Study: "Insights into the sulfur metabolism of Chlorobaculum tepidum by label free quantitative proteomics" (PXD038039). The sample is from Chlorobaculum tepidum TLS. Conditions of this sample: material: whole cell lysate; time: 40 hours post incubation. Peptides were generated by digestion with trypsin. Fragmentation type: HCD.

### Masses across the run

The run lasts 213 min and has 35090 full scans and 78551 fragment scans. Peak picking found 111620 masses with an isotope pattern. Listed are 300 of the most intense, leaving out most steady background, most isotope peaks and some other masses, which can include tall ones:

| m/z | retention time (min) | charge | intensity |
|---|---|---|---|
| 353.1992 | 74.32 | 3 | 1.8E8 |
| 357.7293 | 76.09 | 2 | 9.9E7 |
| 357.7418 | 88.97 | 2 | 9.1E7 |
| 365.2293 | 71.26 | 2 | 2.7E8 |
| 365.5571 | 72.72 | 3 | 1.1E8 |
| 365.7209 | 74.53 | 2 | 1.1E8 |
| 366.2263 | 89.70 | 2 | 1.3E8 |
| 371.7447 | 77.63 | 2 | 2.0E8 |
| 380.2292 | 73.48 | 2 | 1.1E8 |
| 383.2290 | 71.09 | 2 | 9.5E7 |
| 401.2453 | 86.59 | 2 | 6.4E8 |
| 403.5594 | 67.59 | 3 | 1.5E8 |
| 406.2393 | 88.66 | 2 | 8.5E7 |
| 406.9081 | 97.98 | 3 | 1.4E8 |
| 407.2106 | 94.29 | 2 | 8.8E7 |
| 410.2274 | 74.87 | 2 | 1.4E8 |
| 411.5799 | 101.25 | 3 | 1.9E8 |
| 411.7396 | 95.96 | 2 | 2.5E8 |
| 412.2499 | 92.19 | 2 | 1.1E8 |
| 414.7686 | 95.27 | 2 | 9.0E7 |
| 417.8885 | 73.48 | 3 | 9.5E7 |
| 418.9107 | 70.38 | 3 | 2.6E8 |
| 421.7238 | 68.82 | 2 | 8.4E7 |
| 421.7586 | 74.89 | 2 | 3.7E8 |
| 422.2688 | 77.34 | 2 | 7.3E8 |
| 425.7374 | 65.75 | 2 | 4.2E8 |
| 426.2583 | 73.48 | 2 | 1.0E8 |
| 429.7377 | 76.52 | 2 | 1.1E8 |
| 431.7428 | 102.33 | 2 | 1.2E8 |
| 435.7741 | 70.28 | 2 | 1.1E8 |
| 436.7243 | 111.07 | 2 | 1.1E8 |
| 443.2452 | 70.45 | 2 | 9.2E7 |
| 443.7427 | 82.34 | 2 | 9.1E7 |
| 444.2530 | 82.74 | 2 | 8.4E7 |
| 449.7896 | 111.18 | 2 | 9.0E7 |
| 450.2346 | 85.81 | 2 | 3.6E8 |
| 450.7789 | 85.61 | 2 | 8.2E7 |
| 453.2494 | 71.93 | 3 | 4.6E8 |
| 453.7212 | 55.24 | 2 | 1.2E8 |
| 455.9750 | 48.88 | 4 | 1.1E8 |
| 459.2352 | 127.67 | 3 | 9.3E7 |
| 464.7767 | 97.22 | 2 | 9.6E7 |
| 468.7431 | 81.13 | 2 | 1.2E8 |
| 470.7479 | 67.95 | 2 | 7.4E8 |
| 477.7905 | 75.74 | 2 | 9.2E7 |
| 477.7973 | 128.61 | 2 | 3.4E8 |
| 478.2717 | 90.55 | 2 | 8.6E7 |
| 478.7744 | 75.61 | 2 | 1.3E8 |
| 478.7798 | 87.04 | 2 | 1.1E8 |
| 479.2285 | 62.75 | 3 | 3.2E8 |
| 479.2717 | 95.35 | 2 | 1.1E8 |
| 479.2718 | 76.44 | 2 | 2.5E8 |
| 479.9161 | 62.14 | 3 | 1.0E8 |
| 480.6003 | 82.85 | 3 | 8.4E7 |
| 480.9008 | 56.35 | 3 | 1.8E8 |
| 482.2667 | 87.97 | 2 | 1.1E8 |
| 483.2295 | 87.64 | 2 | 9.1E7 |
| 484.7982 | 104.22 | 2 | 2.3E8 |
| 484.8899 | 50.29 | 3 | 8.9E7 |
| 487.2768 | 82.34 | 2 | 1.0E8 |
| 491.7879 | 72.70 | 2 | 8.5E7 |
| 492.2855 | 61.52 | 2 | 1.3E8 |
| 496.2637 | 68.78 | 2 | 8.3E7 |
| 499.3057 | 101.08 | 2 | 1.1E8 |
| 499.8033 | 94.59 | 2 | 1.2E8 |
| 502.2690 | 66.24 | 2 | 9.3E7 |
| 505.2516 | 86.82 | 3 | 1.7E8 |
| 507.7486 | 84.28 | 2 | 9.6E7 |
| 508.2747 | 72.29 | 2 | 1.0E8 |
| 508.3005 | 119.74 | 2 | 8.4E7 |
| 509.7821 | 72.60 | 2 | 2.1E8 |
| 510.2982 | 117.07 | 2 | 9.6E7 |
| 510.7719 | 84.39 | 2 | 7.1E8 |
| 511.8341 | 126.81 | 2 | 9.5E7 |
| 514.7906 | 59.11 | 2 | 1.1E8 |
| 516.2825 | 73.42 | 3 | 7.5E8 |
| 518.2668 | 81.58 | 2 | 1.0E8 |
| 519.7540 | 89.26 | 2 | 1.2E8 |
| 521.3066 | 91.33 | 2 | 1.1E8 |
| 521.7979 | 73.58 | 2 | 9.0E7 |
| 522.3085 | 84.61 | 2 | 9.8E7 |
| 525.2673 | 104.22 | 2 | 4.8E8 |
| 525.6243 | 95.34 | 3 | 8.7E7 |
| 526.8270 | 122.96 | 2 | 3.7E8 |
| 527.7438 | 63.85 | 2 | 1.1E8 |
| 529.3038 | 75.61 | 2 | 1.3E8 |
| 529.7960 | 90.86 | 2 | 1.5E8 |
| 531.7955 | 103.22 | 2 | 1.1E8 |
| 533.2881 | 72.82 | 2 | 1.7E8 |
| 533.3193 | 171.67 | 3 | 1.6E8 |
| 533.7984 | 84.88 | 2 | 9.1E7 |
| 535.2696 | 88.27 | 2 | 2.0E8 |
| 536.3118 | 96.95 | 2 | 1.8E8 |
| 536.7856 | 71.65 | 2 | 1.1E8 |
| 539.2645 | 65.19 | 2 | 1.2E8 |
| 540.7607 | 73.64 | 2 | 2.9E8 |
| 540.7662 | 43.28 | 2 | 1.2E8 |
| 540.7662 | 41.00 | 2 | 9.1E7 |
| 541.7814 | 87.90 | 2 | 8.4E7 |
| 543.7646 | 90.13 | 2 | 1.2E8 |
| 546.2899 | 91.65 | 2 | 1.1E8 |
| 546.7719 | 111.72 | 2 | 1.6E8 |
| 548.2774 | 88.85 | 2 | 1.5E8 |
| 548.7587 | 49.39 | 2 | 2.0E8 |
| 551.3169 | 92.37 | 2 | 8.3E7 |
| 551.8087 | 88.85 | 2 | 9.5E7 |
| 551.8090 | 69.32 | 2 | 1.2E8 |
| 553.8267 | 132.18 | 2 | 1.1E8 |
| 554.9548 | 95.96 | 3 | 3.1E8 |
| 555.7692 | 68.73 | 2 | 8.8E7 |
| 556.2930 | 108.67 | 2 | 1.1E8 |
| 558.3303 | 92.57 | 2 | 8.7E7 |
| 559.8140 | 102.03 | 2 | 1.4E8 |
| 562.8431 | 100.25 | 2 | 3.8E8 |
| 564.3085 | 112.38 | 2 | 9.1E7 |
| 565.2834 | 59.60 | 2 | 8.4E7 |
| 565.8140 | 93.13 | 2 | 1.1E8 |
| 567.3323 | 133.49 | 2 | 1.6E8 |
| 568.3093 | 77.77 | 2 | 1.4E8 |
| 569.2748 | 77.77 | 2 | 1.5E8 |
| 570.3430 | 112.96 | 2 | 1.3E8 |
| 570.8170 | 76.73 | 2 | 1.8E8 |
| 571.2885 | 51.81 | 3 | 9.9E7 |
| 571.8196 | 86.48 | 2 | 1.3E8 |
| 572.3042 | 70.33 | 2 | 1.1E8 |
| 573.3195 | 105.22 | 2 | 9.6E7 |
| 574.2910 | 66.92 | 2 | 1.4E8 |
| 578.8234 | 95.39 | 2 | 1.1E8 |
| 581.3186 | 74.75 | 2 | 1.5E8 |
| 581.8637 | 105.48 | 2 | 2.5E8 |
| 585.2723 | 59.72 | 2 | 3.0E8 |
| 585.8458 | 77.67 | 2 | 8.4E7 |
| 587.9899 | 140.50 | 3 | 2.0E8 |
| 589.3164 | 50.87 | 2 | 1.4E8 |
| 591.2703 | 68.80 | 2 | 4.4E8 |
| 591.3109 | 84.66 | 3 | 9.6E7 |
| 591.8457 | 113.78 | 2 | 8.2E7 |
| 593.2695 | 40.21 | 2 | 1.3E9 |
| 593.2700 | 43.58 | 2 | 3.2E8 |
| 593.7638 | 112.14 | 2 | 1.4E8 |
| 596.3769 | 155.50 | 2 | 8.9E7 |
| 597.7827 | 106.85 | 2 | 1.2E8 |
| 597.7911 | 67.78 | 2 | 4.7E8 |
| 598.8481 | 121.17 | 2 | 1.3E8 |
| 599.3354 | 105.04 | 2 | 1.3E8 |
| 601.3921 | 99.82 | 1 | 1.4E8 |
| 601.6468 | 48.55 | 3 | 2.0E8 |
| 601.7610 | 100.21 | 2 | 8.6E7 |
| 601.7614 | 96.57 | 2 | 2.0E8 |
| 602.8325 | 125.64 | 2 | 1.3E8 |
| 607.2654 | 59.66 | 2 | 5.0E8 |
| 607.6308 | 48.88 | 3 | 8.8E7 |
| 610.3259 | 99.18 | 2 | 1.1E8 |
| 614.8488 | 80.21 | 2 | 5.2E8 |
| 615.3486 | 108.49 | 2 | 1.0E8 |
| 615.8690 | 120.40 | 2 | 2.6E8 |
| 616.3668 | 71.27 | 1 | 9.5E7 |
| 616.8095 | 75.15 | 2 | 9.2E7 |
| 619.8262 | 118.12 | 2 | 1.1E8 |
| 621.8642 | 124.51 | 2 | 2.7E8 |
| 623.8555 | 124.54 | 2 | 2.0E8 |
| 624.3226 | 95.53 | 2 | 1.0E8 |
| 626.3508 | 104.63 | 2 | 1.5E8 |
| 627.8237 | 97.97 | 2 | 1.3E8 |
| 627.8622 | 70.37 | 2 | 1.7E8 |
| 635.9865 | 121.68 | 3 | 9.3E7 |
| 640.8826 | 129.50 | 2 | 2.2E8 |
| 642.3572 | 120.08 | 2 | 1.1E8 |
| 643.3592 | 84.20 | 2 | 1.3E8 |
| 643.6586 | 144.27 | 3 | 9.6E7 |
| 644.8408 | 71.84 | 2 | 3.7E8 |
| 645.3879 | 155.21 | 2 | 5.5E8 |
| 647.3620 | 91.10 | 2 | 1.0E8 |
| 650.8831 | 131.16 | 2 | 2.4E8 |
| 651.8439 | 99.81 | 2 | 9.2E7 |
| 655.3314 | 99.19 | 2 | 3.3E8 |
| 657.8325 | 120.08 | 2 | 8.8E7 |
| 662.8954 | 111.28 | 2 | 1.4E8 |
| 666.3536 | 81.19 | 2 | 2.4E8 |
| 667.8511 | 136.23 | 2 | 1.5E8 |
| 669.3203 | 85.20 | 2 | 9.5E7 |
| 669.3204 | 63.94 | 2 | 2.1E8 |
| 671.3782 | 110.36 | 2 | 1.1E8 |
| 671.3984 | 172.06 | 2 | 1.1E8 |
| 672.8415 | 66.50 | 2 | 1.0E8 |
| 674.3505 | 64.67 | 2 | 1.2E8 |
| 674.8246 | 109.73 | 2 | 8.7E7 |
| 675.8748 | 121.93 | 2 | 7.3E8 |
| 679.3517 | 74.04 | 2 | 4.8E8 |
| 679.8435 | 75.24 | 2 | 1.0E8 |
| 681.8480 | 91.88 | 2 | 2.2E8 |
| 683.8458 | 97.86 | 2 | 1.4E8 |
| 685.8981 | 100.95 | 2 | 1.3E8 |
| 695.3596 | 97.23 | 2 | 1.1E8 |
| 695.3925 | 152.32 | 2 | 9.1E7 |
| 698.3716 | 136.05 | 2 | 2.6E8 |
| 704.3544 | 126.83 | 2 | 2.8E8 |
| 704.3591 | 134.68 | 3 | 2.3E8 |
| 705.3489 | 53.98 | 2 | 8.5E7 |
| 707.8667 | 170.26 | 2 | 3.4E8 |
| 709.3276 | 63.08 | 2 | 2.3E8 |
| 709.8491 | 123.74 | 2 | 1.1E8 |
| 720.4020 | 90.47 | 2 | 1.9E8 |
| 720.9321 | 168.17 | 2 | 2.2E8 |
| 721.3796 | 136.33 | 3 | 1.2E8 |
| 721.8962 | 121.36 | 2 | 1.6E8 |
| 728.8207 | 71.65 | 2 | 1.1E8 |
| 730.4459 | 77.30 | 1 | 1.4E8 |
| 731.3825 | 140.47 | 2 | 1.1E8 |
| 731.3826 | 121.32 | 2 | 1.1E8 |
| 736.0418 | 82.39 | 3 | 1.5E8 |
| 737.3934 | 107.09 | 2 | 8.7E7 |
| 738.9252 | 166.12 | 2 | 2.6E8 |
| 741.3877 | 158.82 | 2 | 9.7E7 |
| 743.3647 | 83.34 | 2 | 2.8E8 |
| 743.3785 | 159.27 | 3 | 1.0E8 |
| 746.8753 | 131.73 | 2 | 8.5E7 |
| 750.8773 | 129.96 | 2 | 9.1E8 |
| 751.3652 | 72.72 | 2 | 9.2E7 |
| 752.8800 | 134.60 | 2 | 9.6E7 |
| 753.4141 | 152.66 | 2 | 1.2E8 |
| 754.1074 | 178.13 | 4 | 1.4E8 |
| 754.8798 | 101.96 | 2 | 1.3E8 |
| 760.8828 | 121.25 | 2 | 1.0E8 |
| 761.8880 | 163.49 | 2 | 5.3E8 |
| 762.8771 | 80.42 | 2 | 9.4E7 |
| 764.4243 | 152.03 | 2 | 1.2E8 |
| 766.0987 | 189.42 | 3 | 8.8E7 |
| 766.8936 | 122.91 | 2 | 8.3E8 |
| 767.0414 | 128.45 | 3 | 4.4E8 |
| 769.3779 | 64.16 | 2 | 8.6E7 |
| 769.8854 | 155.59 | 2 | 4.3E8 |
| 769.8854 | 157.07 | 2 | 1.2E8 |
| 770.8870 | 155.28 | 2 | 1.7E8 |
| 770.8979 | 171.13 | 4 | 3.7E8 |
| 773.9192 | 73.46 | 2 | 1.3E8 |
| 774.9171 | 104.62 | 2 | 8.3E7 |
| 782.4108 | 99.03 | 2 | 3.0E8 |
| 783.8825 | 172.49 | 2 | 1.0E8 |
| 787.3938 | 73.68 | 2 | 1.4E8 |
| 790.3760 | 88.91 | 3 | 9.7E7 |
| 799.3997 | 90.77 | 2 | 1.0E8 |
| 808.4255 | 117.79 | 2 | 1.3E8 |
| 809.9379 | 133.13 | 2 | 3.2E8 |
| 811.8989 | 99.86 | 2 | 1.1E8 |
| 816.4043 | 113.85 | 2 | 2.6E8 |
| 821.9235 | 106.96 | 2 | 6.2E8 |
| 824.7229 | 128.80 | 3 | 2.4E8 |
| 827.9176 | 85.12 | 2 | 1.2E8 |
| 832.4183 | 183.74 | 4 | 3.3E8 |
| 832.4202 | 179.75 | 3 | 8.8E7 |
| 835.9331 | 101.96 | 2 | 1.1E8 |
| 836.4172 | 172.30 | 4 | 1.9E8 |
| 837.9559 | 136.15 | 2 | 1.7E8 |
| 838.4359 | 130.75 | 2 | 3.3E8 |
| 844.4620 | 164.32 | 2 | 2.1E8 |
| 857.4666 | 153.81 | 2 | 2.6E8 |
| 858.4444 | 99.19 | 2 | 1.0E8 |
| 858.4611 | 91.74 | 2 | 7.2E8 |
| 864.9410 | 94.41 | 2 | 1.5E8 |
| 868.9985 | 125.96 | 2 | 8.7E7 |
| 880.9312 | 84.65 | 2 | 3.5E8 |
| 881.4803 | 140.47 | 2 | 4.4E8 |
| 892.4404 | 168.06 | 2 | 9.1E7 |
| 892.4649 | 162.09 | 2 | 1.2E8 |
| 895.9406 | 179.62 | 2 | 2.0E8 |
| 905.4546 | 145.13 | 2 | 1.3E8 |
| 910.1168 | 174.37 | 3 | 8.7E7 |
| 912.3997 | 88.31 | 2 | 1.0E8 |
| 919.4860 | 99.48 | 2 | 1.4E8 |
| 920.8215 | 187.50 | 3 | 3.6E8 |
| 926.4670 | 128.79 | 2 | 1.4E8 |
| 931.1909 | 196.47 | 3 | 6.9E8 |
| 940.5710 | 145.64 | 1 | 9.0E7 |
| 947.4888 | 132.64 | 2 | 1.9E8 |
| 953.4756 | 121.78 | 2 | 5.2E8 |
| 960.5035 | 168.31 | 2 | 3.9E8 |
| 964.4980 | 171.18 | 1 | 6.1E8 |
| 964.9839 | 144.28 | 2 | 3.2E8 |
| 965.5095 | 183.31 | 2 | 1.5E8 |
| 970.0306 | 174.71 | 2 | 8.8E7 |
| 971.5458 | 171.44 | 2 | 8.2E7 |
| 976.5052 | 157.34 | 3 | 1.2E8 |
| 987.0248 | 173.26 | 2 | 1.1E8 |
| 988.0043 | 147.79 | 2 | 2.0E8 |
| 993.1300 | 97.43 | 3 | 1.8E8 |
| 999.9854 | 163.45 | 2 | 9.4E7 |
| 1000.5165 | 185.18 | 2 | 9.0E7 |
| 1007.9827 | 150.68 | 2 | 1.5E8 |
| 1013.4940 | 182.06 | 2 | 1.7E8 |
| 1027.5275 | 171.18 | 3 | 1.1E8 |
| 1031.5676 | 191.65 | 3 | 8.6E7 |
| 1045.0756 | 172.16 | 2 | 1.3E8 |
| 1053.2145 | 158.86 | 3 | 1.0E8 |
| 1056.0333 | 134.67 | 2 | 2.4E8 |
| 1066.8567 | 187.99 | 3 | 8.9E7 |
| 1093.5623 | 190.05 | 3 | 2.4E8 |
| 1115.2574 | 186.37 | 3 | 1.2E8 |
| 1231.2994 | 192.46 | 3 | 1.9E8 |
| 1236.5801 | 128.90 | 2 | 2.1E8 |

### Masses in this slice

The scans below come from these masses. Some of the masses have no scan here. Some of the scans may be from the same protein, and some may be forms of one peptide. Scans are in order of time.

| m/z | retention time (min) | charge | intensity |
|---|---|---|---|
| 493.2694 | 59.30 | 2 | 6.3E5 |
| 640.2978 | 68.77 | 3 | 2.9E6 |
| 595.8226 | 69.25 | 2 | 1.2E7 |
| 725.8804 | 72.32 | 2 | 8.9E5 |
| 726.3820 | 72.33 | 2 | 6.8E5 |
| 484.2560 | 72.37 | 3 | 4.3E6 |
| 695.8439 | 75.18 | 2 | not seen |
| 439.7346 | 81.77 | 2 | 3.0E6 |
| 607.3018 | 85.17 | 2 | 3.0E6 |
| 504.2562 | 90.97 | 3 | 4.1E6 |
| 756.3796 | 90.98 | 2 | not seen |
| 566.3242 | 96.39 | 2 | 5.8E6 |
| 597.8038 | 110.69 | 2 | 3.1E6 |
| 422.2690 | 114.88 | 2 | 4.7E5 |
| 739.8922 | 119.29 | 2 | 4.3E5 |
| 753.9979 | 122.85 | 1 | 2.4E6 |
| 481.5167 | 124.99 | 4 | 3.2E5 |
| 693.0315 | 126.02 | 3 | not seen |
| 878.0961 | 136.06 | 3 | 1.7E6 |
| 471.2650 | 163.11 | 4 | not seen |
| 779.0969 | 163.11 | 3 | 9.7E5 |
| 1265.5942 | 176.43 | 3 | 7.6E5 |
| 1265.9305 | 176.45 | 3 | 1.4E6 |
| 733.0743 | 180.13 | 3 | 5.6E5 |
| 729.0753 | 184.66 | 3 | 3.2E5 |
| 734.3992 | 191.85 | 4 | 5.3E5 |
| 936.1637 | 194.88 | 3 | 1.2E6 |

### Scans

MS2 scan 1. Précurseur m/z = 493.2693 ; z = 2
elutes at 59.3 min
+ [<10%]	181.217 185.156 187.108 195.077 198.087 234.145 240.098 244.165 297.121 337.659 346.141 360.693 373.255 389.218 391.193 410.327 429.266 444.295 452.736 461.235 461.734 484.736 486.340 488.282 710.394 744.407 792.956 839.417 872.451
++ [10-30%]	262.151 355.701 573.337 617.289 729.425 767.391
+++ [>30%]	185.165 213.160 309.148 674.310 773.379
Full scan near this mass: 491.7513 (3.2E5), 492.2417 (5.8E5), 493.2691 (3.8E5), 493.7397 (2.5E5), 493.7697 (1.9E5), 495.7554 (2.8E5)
Top hit: LVVGPEESR
Confidence in the match: 99%
Protein: PPC domain-containing protein (CT0707, Q8KEI2)
Fragment annotation: [(185.165, "a2"), (213.160, "b2"), (262.151, "y2"), (309.148, "y5^2+"), (337.659, "y6^2+"), (391.193, "y3"), (617.289, "y5"), (674.310, "y6"), (773.379, "y7"), (872.451, "y8")]

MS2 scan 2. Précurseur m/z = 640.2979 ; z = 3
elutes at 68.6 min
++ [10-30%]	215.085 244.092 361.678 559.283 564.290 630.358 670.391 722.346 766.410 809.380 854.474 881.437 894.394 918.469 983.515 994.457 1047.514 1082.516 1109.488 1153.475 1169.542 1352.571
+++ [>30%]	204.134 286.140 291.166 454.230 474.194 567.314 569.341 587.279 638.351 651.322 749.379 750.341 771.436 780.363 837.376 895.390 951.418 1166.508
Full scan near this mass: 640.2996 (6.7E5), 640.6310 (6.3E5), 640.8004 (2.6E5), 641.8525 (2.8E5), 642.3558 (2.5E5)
Top hit: SDRDIYSGGSDQAIYSGK
Confidence in the match: 99%
Protein: LPS-assembly protein LptD central domain-containing protein (CT0523, Q8KF09)
Fragment annotation: [(204.134, "y2"), (244.092, "internal-DQ"), (291.166, "y3"), (454.230, "y4"), (474.194, "b4"), (559.283, "a5"), (567.314, "y5"), (587.279, "b5"), (638.351, "y6"), (722.346, "a6"), (749.379, "y7-17"), (750.341, "b6"), (766.410, "y7"), (809.380, "a7"), (837.376, "b7"), (881.437, "y8"), (894.394, "b8"), (951.418, "b9"), (1082.516, "y11"), (1153.475, "b11"), (1169.542, "y12"), (1352.571, "b13")]

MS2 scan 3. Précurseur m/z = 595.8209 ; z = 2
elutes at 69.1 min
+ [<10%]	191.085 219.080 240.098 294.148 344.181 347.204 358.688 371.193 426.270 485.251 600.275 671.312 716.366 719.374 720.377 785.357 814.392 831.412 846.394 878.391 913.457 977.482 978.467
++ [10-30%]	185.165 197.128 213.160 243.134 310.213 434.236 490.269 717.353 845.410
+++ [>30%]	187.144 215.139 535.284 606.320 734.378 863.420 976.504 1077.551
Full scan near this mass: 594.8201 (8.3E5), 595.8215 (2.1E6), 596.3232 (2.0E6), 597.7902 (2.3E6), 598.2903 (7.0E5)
Top hit: ITIEQATSTAR
Confidence in the match: 99%
Protein: LPS-assembly protein LptD central domain-containing protein (CT0523, Q8KF09)
Fragment annotation: [(187.144, "a2"), (197.128, "b2-18"), (215.139, "b2"), (243.134, "internal-IE"), (310.213, "b3-18"), (344.181, "internal-TIE"), (347.204, "y3"), (358.688, "y7-18^2+"), (371.193, "internal-IEQ"), (434.236, "y4"), (535.284, "y5"), (606.320, "y6"), (716.366, "y7-18"), (717.353, "y7-17"), (734.378, "y7"), (845.410, "y8-18"), (846.394, "y8-17"), (863.420, "y8"), (976.504, "y9"), (1077.551, "y10")]
Probable co-eluting peptide: SGDM[Oxidation]NADYFR/2 at m/z 596.24, with y3 485.251, y4 600.275, y5 671.312, y6 785.357

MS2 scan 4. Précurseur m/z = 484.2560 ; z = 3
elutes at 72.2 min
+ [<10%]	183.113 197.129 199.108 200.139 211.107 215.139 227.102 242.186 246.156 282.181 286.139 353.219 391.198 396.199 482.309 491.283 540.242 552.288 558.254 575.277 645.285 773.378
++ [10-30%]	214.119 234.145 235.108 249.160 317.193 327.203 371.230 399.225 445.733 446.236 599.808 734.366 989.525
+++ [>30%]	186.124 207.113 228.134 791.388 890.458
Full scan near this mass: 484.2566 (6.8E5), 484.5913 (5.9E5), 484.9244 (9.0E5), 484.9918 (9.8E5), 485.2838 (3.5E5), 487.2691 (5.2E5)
Top hit: AYLNVVGGADKESK
Confidence in the match: 99%
Protein: PPC domain-containing protein (CT0707, Q8KEI2)
Fragment annotation: [(186.124, "internal-NV-28"), (200.139, "internal-LN-28"), (207.113, "a2"), (214.119, "internal-NV"), (228.134, "internal-LN"), (234.145, "y2"), (235.108, "b2"), (327.203, "internal-LNV"), (391.198, "internal-YLN"), (396.199, "y8^2+"), (445.733, "y9^2+"), (491.283, "y4"), (552.288, "y11^2+"), (734.366, "y7"), (773.378, "y8-18"), (791.388, "y8"), (890.458, "y9"), (989.525, "y10")]
Probable co-eluting peptide: KLEEAINREDYEEAAR/4 at m/z 484.74, with b2 242.186, y2 246.156, y3 317.193, b3 371.230, y4 446.236, y5 575.277

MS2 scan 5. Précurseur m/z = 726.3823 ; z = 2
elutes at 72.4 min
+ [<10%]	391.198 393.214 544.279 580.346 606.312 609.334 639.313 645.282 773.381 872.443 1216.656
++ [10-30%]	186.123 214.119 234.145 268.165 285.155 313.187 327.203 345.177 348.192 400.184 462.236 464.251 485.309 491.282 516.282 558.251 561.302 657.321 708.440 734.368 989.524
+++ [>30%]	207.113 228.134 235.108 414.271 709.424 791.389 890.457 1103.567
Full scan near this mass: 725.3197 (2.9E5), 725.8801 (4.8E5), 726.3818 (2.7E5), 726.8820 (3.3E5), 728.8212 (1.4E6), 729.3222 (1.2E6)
Top hit: AYLNVVGGADKESK with an M+1 precursor
Confidence in the match: 99%
Protein: PPC domain-containing protein (CT0707, Q8KEI2)
Fragment annotation: [(186.123, "internal-NV-28"), (207.113, "a2"), (214.119, "internal-NV"), (228.134, "internal-LN"), (234.145, "y2"), (235.108, "b2"), (285.155, "internal-VGGA"), (313.187, "internal-NVV"), (327.203, "internal-LNV"), (345.177, "y3-18"), (348.192, "b3"), (391.198, "internal-YLN"), (462.236, "b4"), (491.282, "y4"), (544.279, "b5-17"), (561.302, "b5"), (606.312, "y5"), (734.368, "y7"), (773.381, "y8-18"), (791.389, "y8"), (872.443, "y9-18"), (890.457, "y9"), (989.524, "y10"), (1103.567, "y11"), (1216.656, "y12")]

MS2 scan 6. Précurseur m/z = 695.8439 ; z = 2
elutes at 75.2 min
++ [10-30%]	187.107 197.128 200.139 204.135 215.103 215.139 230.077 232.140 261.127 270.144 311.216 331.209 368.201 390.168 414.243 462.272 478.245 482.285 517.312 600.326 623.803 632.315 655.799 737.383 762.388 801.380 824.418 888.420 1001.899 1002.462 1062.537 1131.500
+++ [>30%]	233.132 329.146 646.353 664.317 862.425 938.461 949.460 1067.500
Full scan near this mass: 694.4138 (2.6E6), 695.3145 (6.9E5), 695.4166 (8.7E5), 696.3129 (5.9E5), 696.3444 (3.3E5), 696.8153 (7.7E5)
Top hit: VDNLSTDELTQR
Confidence in the match: 99%
Protein: LPS-assembly protein LptD central domain-containing protein (CT0523, Q8KF09)
Fragment annotation: [(187.107, "a2"), (215.103, "b2"), (329.146, "b3"), (517.312, "y4"), (646.353, "y5"), (862.425, "y7"), (949.460, "y8"), (1062.537, "y9")]
Probable co-eluting peptide: M[Oxidation]LENSHWM[Oxidation]VGR/2 at m/z 696.31, with y2 232.140, b2 261.127, y3 331.209, b3 390.168, y4 478.245, y6 801.380, y7 888.420, y8 1002.462, y9 1131.500

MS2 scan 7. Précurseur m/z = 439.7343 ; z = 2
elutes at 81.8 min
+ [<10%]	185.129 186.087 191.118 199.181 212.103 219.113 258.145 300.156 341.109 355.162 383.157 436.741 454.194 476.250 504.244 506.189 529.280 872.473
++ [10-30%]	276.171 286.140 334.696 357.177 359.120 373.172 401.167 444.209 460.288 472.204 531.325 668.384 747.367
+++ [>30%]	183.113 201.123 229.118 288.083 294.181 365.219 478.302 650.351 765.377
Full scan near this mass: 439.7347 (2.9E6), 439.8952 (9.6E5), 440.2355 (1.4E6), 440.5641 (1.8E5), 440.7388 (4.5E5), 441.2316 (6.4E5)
Top hit: LDGDIAFK
Confidence in the match: 99%
Protein: LPS-assembly protein LptD central domain-containing protein (CT0523, Q8KF09)
Fragment annotation: [(185.129, "internal-IA"), (191.118, "internal-AF-28"), (201.123, "a2"), (219.113, "internal-AF"), (229.118, "b2"), (258.145, "a3"), (276.171, "y2-18"), (286.140, "b3"), (288.083, "internal-DGD"), (294.181, "y2"), (300.156, "internal-DIA"), (357.177, "internal-GDIA"), (365.219, "y3"), (373.172, "a4"), (383.157, "b4-18"), (401.167, "b4"), (478.302, "y4"), (650.351, "y6"), (747.367, "y7-18"), (765.377, "y7")]
Probable co-eluting peptide: YPNAGFHATLAR/3 at m/z 439.89, with y4 460.288, y5 531.325, y6 668.384, y8 872.473

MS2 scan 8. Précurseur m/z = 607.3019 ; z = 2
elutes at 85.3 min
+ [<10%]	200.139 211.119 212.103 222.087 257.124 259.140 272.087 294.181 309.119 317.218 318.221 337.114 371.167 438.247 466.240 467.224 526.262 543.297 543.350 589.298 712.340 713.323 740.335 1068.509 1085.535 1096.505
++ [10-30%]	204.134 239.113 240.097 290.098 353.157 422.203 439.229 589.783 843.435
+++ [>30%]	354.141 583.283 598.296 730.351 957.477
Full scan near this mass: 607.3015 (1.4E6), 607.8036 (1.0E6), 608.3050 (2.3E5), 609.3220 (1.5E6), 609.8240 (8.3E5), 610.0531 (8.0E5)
Top hit: QQNIFGSYTR
Confidence in the match: 99%
Protein: 2-succinyl-5-enolpyruvyl-6-hydroxy-3-cyclohexene-1-carboxylate synthase (menD, Q8KBE8)
Fragment annotation: [(239.113, "b2-18"), (240.097, "b2-17"), (257.124, "b2"), (259.140, "y2-17"), (353.157, "b3-18"), (354.141, "b3-17"), (371.167, "b3"), (422.203, "y3-17"), (439.229, "y3"), (466.240, "b4-18"), (467.224, "b4-17"), (526.262, "y4"), (583.283, "y5"), (598.296, "p-18^2+"), (712.340, "y6-18"), (713.323, "y6-17"), (730.351, "y6"), (843.435, "y7"), (957.477, "y8"), (1068.509, "y9-17"), (1085.535, "y9")]

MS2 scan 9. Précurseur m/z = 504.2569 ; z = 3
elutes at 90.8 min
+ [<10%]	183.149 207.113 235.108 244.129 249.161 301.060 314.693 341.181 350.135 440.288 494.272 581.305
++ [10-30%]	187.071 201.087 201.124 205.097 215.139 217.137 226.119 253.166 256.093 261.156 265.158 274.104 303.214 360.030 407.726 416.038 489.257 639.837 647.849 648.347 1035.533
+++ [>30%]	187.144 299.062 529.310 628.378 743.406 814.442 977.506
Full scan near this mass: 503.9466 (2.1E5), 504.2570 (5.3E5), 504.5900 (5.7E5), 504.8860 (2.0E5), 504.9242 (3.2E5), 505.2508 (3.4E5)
Top hit: FGESLYADVPEKR
Confidence in the match: 99%
Protein: LPS-assembly protein LptD central domain-containing protein (CT0523, Q8KF09)
Fragment annotation: [(187.071, "internal-GE"), (201.124, "internal-SL"), (205.097, "b2"), (207.113, "internal-YA-28"), (235.108, "internal-YA"), (256.093, "internal-GES-18"), (265.158, "y4^2+"), (274.104, "internal-GES"), (303.214, "y2"), (314.693, "y5^2+"), (350.135, "internal-YAD"), (407.726, "y7^2+"), (489.257, "y8^2+"), (529.310, "y4"), (628.378, "y5"), (743.406, "y6"), (814.442, "y7"), (977.506, "y8")]

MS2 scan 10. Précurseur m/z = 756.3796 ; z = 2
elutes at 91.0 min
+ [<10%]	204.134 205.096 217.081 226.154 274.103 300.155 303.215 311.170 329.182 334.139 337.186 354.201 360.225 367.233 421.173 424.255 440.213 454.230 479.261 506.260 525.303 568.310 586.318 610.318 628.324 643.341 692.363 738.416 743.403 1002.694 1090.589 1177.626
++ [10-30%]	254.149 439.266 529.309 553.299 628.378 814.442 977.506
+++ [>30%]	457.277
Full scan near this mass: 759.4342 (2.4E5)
Top hit: FGESLYADVPEKR with an M+1 precursor
Confidence in the match: 99%
Protein: LPS-assembly protein LptD central domain-containing protein (CT0523, Q8KF09)
Fragment annotation: [(205.096, "b2"), (274.103, "internal-GES"), (303.215, "y2"), (334.139, "b3"), (421.173, "b4"), (529.309, "y4"), (628.378, "y5"), (743.403, "y6"), (814.442, "y7"), (977.506, "y8"), (1090.589, "y9"), (1177.626, "y10")]

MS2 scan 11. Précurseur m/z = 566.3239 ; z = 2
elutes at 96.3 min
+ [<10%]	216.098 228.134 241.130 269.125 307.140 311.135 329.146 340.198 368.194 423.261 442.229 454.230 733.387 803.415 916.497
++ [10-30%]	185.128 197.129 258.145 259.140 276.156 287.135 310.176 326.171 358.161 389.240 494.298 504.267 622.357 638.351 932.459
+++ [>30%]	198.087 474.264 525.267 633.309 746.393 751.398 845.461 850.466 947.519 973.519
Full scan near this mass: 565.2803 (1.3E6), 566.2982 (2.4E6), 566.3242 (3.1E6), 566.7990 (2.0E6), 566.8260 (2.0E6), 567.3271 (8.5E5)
Top hit: ALPVEQAIYK
Confidence in the match: 99%
Protein: LPS-assembly protein LptD central domain-containing protein (CT0523, Q8KF09)
Fragment annotation: [(185.128, "b2"), (197.129, "internal-PV"), (310.176, "y2"), (311.135, "internal-EQA-18"), (326.171, "internal-PVE"), (329.146, "internal-EQA"), (423.261, "y3"), (442.229, "internal-EQAI"), (454.230, "internal-PVEQ"), (474.264, "y8^2+"), (494.298, "y4"), (525.267, "internal-PVEQA"), (622.357, "y5"), (638.351, "b6"), (733.387, "y6-18"), (751.398, "y6"), (850.466, "y7"), (947.519, "y8")]
Probable co-eluting peptide: GTGAVLEDLEK/2 at m/z 566.30, with b3 216.098, y2 276.156, b4 287.135, y3 389.240, y4 504.267, y5 633.309, y6 746.393, y7 845.461, y8 916.497, y9 973.519

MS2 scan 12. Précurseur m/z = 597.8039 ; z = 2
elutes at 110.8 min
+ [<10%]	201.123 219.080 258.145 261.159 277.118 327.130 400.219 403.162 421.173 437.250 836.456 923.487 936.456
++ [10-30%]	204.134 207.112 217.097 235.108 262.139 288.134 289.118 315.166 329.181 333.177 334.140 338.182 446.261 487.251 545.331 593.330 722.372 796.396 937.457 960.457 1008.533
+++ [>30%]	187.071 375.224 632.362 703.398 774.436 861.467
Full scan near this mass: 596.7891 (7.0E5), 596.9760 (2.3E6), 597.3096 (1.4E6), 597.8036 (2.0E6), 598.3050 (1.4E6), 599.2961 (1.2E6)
Top hit: DAFSAASGIIDK
Confidence in the match: 99%
Protein: 2-succinyl-5-enolpyruvyl-6-hydroxy-3-cyclohexene-1-carboxylate synthase (menD, Q8KBE8)
Fragment annotation: [(187.071, "b2"), (207.112, "internal-FS-28"), (217.097, "internal-FS-18"), (235.108, "internal-FS"), (258.145, "internal-SGI"), (262.139, "y2"), (329.181, "internal-ASGI"), (334.140, "b3"), (375.224, "y3"), (403.162, "b4-18"), (421.173, "b4"), (545.331, "y5"), (632.362, "y6"), (703.398, "y7"), (774.436, "y8"), (861.467, "y9"), (1008.533, "y10")]

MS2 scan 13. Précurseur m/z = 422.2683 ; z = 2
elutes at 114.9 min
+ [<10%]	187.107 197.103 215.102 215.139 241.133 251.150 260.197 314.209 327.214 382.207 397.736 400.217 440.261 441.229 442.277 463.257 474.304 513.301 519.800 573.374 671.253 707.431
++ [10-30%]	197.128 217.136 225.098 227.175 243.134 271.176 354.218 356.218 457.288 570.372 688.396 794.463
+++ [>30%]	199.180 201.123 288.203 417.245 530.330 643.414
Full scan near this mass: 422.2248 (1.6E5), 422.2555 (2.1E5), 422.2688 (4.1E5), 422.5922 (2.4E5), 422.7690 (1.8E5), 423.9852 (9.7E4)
Top hit: SLIIEIR
Confidence in the match: 98%
Protein: 2-succinyl-5-enolpyruvyl-6-hydroxy-3-cyclohexene-1-carboxylate synthase (menD, Q8KBE8)
Fragment annotation: [(201.123, "b2"), (215.139, "internal-IE-28"), (243.134, "internal-IE"), (271.176, "y2-17"), (288.203, "y2"), (314.209, "b3"), (356.218, "internal-IIE"), (400.217, "y3-17"), (417.245, "y3"), (513.301, "y4-17"), (530.330, "y4"), (643.414, "y5")]
Probable co-eluting peptide: LILMSHLGRPK/3 at m/z 422.26, with b2 227.175, y4 457.288, y5 570.372, y6 707.431, y7 794.463

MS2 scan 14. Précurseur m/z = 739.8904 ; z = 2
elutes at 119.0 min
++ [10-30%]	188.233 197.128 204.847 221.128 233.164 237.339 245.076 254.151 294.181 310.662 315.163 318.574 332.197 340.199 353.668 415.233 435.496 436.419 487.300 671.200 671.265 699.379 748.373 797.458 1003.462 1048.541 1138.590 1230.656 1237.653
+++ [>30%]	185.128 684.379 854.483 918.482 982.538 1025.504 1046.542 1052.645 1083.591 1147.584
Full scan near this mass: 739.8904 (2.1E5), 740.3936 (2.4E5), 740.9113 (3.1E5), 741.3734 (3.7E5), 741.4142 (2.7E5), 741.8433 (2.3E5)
Top hit: ALFTQGLNM[Oxidation]QALR
Confidence in the match: 99%
Protein: LPS-assembly protein LptD central domain-containing protein (CT0523, Q8KF09)
Fragment annotation: [(185.128, "b2"), (332.197, "b3"), (415.233, "b4-18"), (487.300, "y4"), (684.379, "y6-64"), (748.373, "y6"), (797.458, "y7-64"), (854.483, "y8-64"), (918.482, "y8"), (982.538, "y9-64"), (1046.542, "y9"), (1083.591, "y10-64"), (1147.584, "y10"), (1230.656, "y11-64")]

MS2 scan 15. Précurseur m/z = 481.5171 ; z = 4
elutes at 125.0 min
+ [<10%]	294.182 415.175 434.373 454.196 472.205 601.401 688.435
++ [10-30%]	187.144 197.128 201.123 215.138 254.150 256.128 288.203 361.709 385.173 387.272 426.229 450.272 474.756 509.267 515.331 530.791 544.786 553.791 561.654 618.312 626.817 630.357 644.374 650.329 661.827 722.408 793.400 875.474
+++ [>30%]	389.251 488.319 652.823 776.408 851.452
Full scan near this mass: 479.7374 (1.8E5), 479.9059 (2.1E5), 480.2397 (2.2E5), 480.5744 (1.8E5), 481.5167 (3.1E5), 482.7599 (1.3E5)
Top hit: FARPLHEPSAESIVTLR
Confidence in the match: 99%
Protein: 2-succinyl-5-enolpyruvyl-6-hydroxy-3-cyclohexene-1-carboxylate synthase (menD, Q8KBE8)
Fragment annotation: [(187.144, "internal-TL-28"), (197.128, "internal-TL-18"), (201.123, "internal-SI"), (215.138, "internal-TL"), (256.128, "internal-PSA"), (288.203, "y2"), (361.709, "b6^2+"), (385.173, "internal-EPSA"), (389.251, "y3"), (426.229, "b7^2+"), (472.205, "internal-PSAES"), (474.756, "b8^2+"), (488.319, "y4"), (509.267, "b9-18^2+"), (544.786, "b10-18^2+"), (553.791, "b10^2+"), (601.401, "y5"), (618.312, "b11^2+"), (652.823, "b12-18^2+"), (661.827, "b12^2+"), (688.435, "y6"), (722.408, "b6"), (851.452, "b7")]

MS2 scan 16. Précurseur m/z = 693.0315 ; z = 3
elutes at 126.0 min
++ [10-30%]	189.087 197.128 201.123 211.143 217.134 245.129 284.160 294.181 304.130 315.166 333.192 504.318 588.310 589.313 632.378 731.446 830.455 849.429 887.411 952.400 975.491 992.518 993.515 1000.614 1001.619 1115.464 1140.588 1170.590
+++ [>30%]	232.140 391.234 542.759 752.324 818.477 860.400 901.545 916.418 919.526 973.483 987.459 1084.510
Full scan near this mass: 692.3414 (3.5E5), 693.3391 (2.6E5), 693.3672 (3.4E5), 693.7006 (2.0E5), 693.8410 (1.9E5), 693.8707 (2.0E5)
Top hit: KTITGEDDLNATSVQLPFK
Confidence in the match: 99%
Protein: LPS-assembly protein LptD central domain-containing protein (CT0523, Q8KF09)
Fragment annotation: [(294.181, "y2"), (315.166, "internal-SVQ"), (391.234, "y3"), (504.318, "y4"), (632.378, "y5"), (731.446, "y6"), (818.477, "y7"), (860.400, "b8"), (919.526, "y8"), (973.483, "b9")]

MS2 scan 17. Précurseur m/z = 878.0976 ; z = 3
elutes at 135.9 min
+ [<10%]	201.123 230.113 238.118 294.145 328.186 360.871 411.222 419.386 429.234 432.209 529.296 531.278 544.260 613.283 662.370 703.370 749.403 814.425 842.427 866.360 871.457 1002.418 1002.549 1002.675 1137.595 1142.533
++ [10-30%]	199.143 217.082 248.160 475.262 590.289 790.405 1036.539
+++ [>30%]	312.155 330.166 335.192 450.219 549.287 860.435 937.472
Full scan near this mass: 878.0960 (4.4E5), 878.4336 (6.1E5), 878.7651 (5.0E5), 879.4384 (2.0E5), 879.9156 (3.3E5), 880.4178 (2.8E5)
Top hit: VVTQTINDSDSYATTVFSLDAQTR
Confidence in the match: 90%
Protein: LPS-assembly protein LptD central domain-containing protein (CT0523, Q8KF09)
Fragment annotation: [(199.143, "b2"), (411.222, "b4-17"), (475.262, "y4"), (529.296, "b5"), (590.289, "y5"), (703.370, "y6"), (790.405, "y7"), (871.457, "b8"), (937.472, "y8"), (1036.539, "y9"), (1137.595, "y10"), (1142.533, "b11-18")]

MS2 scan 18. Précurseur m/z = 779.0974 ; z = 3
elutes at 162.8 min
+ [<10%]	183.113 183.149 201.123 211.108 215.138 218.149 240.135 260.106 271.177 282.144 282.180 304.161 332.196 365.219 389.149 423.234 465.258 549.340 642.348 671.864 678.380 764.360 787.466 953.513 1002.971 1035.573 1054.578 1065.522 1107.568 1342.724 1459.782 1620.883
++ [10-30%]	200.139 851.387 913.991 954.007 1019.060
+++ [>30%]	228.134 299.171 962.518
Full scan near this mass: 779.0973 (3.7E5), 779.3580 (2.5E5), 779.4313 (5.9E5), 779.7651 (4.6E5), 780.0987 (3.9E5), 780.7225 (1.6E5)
Top hit: NLALPPGGRPILATISSFPEER
Confidence in the match: 90%
Protein: N-acetyltransferase domain-containing protein (CT1733, Q8KBQ2)
Fragment annotation: [(183.113, "internal-IS-18"), (200.139, "a2"), (201.123, "internal-IS"), (211.108, "b2-17"), (215.138, "internal-TI"), (228.134, "b2"), (271.177, "a3"), (282.144, "b3-17"), (282.180, "internal-ALP"), (299.171, "b3"), (304.161, "y2"), (365.219, "internal-LPPG"), (465.258, "internal-PPGGR"), (764.360, "y6"), (851.387, "y7"), (913.991, "y17^2+"), (953.513, "y18-18^2+"), (954.007, "y18-17^2+"), (962.518, "y18^2+"), (1019.060, "y19^2+"), (1054.578, "y20^2+"), (1065.522, "y9"), (1459.782, "y13")]

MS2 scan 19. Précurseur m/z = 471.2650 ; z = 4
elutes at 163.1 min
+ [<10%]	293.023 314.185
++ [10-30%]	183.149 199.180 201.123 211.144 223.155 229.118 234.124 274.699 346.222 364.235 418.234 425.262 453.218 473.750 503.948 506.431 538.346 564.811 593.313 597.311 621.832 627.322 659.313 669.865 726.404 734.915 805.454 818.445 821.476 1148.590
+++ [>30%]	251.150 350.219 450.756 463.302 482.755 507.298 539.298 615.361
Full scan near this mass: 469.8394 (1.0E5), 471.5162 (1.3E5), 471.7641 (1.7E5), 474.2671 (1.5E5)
Top hit: VIHIINDIERPFM[Oxidation]IR
Confidence in the match: 90%
Protein: N-acetyltransferase domain-containing protein (CT1733, Q8KBQ2)
Fragment annotation: [(350.219, "b3"), (364.235, "internal-IHI"), (418.234, "y6^2+"), (450.756, "y7-64^2+"), (463.302, "b4"), (473.750, "y7-18^2+"), (482.755, "y7^2+"), (507.298, "y8-64^2+"), (539.298, "y8^2+"), (615.361, "y5-64"), (805.454, "b7")]

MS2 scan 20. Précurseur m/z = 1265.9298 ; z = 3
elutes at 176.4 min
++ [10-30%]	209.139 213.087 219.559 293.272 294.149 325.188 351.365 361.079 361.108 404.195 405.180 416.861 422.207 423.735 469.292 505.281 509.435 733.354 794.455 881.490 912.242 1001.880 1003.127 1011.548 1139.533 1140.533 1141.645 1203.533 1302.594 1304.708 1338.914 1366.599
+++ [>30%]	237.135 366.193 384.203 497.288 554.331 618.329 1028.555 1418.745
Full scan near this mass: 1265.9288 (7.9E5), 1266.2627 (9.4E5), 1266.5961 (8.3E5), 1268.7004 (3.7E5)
Top hit: HVFIPTVSFIYNPDYTGSGYGIYGSYYDPVQM[Oxidation]K with an M+1 precursor
Confidence in the match: 90%
Protein: LPS-assembly protein LptD central domain-containing protein (CT0523, Q8KF09)
Fragment annotation: [(209.139, "a2"), (213.087, "internal-PD"), (237.135, "b2"), (294.149, "y2"), (325.188, "internal-PVQ"), (366.193, "b3-18"), (384.203, "b3"), (404.195, "y3-18"), (405.180, "y3-17"), (422.207, "y3"), (469.292, "a4"), (497.288, "b4"), (554.331, "y5-64"), (618.329, "y5"), (733.354, "y6"), (794.455, "b7"), (881.490, "b8"), (1028.555, "b9"), (1139.533, "y10-64"), (1140.533, "y10-64 isotope"), (1141.645, "b10"), (1203.533, "y10"), (1302.594, "y11-64"), (1304.708, "b11"), (1366.599, "y11"), (1418.745, "b12")]

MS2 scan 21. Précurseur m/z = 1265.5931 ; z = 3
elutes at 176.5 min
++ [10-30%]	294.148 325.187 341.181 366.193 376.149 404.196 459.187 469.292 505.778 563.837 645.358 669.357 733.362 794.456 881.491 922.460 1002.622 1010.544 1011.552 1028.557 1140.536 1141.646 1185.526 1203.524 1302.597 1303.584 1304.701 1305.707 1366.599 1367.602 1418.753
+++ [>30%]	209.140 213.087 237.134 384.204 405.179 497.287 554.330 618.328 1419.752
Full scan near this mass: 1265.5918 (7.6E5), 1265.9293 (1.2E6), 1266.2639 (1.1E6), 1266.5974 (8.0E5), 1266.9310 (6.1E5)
Top hit: HVFIPTVSFIYNPDYTGSGYGIYGSYYDPVQM[Oxidation]K
Confidence in the match: 90%
Protein: LPS-assembly protein LptD central domain-containing protein (CT0523, Q8KF09)
Fragment annotation: [(209.140, "a2"), (213.087, "internal-PD"), (237.134, "b2"), (294.148, "y2"), (325.187, "internal-PVQ"), (366.193, "b3-18"), (376.149, "internal-PDY"), (384.204, "b3"), (404.196, "y3-18"), (405.179, "y3-17"), (469.292, "a4"), (497.287, "b4"), (505.778, "b9-18^2+"), (554.330, "y5-64"), (618.328, "y5"), (645.358, "internal-PTVSFI"), (669.357, "y6-64"), (733.362, "y6"), (794.456, "b7"), (881.491, "b8"), (1010.544, "b9-18"), (1028.557, "b9"), (1141.646, "b10"), (1185.526, "y10-18"), (1203.524, "y10"), (1302.597, "y11-64"), (1304.701, "b11"), (1305.707, "b11 isotope"), (1366.599, "y11"), (1367.602, "y11 isotope"), (1418.753, "b12"), (1419.752, "b12 isotope")]

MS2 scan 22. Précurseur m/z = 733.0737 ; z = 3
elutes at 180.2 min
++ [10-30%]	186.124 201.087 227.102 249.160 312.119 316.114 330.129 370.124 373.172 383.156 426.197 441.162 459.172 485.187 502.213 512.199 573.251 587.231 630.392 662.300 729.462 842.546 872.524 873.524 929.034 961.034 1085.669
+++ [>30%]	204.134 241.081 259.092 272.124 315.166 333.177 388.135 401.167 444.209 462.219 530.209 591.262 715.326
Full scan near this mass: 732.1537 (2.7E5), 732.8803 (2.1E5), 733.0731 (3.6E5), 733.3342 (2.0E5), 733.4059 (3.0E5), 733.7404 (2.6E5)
Top hit: LYGVM[Oxidation]NTGFLDKLVGLTAIR
Confidence in the match: 90%
Protein: LPS-assembly protein LptD central domain-containing protein (CT0523, Q8KF09)
Fragment annotation: [(249.160, "a2"), (630.392, "y6"), (729.462, "y7"), (842.546, "y8"), (929.034, "y18-64^2+"), (961.034, "y18^2+"), (1085.669, "y10")]

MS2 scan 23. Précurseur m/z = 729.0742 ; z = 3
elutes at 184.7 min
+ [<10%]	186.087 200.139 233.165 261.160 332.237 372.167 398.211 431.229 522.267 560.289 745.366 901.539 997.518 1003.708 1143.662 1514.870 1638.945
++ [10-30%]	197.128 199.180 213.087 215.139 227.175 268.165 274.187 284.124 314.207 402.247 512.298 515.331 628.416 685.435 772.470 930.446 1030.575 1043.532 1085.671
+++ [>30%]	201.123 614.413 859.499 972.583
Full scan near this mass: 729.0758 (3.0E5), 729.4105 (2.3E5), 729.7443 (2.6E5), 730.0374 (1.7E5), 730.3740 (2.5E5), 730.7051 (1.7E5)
Top hit: GIPVAYQWGQLLSSGILQVR
Confidence in the match: 98%
Protein: N-acetyltransferase domain-containing protein (CT1733, Q8KBQ2)
Fragment annotation: [(186.087, "internal-GQ"), (197.128, "internal-PV"), (199.180, "internal-LL-28"), (201.123, "internal-LS"), (227.175, "internal-LL"), (268.165, "b3"), (274.187, "y2"), (314.207, "internal-LLS"), (372.167, "internal-QWG"), (402.247, "y3"), (431.229, "internal-PVAY"), (515.331, "y4"), (628.416, "y5"), (685.435, "y6"), (745.366, "internal-PVAYQW"), (772.470, "y7"), (859.499, "y8"), (972.583, "y9"), (1085.671, "y10")]

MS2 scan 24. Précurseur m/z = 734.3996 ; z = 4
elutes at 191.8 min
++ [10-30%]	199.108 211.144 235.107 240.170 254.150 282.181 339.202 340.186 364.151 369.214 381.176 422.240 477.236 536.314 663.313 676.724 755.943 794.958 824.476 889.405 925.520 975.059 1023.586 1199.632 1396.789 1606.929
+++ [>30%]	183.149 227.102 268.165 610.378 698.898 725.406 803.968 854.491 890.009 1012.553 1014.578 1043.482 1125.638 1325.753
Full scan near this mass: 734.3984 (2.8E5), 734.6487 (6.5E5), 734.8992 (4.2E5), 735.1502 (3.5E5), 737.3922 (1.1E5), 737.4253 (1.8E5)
Top hit: WSFELPEPGIATPLASLLSTVDHAVRK
Confidence in the match: 99%
Protein: 2-succinyl-5-enolpyruvyl-6-hydroxy-3-cyclohexene-1-carboxylate synthase (menD, Q8KBE8)
Fragment annotation: [(183.149, "internal-LP-28"), (199.108, "internal-TP"), (211.144, "internal-LP"), (227.102, "internal-PE"), (235.107, "internal-SF"), (268.165, "internal-PGI"), (282.181, "internal-PLA"), (339.202, "internal-PGIA"), (340.186, "internal-ELP"), (364.151, "internal-SFE"), (369.214, "internal-PLAS"), (381.176, "internal-PEPG"), (477.236, "internal-SFEL"), (536.314, "y15^3+"), (610.378, "y5"), (663.313, "b5"), (698.898, "y13^2+"), (725.406, "y6"), (794.958, "y15-18^2+"), (803.968, "y15^2+"), (824.476, "y7"), (854.491, "y16^2+"), (889.405, "b7"), (890.009, "y17^2+"), (925.520, "y8"), (975.059, "y19^2+"), (1012.553, "y9"), (1014.578, "y20-18^2+"), (1023.586, "y20^2+"), (1043.482, "b9"), (1125.638, "y10"), (1325.753, "y12"), (1396.789, "y13"), (1606.929, "y15")]

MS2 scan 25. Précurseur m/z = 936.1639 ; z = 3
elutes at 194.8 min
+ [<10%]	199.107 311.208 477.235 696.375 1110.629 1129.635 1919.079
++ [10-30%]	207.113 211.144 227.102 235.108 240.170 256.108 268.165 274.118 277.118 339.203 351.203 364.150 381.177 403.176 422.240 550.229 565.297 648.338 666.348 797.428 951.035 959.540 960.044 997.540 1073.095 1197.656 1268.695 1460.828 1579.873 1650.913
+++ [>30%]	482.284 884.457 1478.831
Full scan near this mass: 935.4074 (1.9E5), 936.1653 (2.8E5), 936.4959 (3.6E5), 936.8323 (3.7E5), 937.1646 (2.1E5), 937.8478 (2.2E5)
Compared with scan 24, the neutral mass is about 128.10 Da lighter. Moved by the same mass: that scan's y5 to 482.284 (y4 here), y7 to 696.375 (y6 here), y8 to 797.428 (y7 here), y9 to 884.457 (y8 here), y10 to 997.540 (y9 here).
Top hit: WSFELPEPGIATPLASLLSTVDHAVR
Confidence in the match: 99%
Protein: 2-succinyl-5-enolpyruvyl-6-hydroxy-3-cyclohexene-1-carboxylate synthase (menD, Q8KBE8)
Fragment annotation: [(199.107, "internal-TP"), (207.113, "internal-SF-28"), (211.144, "internal-LP"), (227.102, "internal-PE"), (235.108, "internal-SF"), (256.108, "b2-18"), (268.165, "internal-PGI"), (274.118, "b2"), (277.118, "internal-FE"), (339.203, "internal-PGIA"), (364.150, "internal-SFE"), (381.177, "internal-PEPG"), (403.176, "b3-18"), (477.235, "internal-SFEL"), (482.284, "y4"), (550.229, "b4"), (565.297, "internal-PEPGIA"), (696.375, "y6"), (797.428, "y7"), (884.457, "y8"), (951.035, "y19-17^2+"), (959.540, "y19^2+"), (960.044, "y19^2+ isotope"), (997.540, "y9"), (1110.629, "y10"), (1197.656, "y11"), (1268.695, "y12"), (1460.828, "y14-18"), (1478.831, "y14"), (1579.873, "y15"), (1650.913, "y16")]

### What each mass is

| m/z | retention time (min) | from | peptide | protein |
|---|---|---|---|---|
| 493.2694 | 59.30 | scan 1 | LVVGPEESR | PPC domain-containing protein (Q8KEI2) |
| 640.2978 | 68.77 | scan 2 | SDRDIYSGGSDQAIYSGK | LPS-assembly protein LptD central domain-containing protein (Q8KF09) |
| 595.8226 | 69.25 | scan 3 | ITIEQATSTAR | LPS-assembly protein LptD central domain-containing protein (Q8KF09) |
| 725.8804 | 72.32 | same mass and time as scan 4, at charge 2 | AYLNVVGGADKESK | PPC domain-containing protein (Q8KEI2) |
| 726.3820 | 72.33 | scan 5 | AYLNVVGGADKESK with an M+1 precursor | PPC domain-containing protein (Q8KEI2) |
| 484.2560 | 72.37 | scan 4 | AYLNVVGGADKESK | PPC domain-containing protein (Q8KEI2) |
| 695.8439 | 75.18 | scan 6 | VDNLSTDELTQR | LPS-assembly protein LptD central domain-containing protein (Q8KF09) |
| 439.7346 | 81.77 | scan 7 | LDGDIAFK | LPS-assembly protein LptD central domain-containing protein (Q8KF09) |
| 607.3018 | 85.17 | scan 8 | QQNIFGSYTR | menD |
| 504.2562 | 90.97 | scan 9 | FGESLYADVPEKR | LPS-assembly protein LptD central domain-containing protein (Q8KF09) |
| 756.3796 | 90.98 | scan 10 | FGESLYADVPEKR with an M+1 precursor | LPS-assembly protein LptD central domain-containing protein (Q8KF09) |
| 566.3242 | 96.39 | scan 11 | ALPVEQAIYK | LPS-assembly protein LptD central domain-containing protein (Q8KF09) |
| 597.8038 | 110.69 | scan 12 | DAFSAASGIIDK | menD |
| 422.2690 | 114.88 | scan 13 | SLIIEIR | menD |
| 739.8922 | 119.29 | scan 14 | ALFTQGLNM[Oxidation]QALR | LPS-assembly protein LptD central domain-containing protein (Q8KF09) |
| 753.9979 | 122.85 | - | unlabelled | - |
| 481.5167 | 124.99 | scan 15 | FARPLHEPSAESIVTLR | menD |
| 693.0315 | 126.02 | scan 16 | KTITGEDDLNATSVQLPFK | LPS-assembly protein LptD central domain-containing protein (Q8KF09) |
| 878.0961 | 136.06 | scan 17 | VVTQTINDSDSYATTVFSLDAQTR | LPS-assembly protein LptD central domain-containing protein (Q8KF09) |
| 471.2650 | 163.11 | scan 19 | VIHIINDIERPFM[Oxidation]IR | N-acetyltransferase domain-containing protein (Q8KBQ2) |
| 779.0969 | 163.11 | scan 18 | NLALPPGGRPILATISSFPEER | N-acetyltransferase domain-containing protein (Q8KBQ2) |
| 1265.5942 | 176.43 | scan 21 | HVFIPTVSFIYNPDYTGSGYGIYGSYYDPVQM[Oxidation]K | LPS-assembly protein LptD central domain-containing protein (Q8KF09) |
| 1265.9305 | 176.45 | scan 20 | HVFIPTVSFIYNPDYTGSGYGIYGSYYDPVQM[Oxidation]K with an M+1 precursor | LPS-assembly protein LptD central domain-containing protein (Q8KF09) |
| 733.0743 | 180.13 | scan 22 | LYGVM[Oxidation]NTGFLDKLVGLTAIR | LPS-assembly protein LptD central domain-containing protein (Q8KF09) |
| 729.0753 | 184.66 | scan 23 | GIPVAYQWGQLLSSGILQVR | N-acetyltransferase domain-containing protein (Q8KBQ2) |
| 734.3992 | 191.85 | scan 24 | WSFELPEPGIATPLASLLSTVDHAVRK | menD |
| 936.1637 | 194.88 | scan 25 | WSFELPEPGIATPLASLLSTVDHAVR | menD |

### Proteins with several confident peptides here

- Scans 1, 4 and 5: 2 peptides of PPC domain-containing protein (CT0707, Q8KEI2). These scans cover residues 38-60 of its 147 residues.
- Scans 2, 3, 6, 7, 9, 10, 11, 14, 16, 17, 20, 21 and 22: 11 peptides of LPS-assembly protein LptD central domain-containing protein (CT0523, Q8KF09). These scans cover residues 130-140, 187-204, 319-326, 439-450, 524-555, 592-668, 675-687 and 829-838 of its 963 residues.
- Scans 8, 12, 13, 15, 24 and 25: 6 peptides of 2-succinyl-5-enolpyruvyl-6-hydroxy-3-cyclohexene-1-carboxylate synthase (menD, Q8KBE8). These scans cover residues 122-158, 205-221, 361-372 and 548-554 of its 582 residues.
- Scans 18, 19 and 23: 3 peptides of N-acetyltransferase domain-containing protein (CT1733, Q8KBQ2). These scans cover residues 13-27, 78-97 and 163-184 of its 267 residues.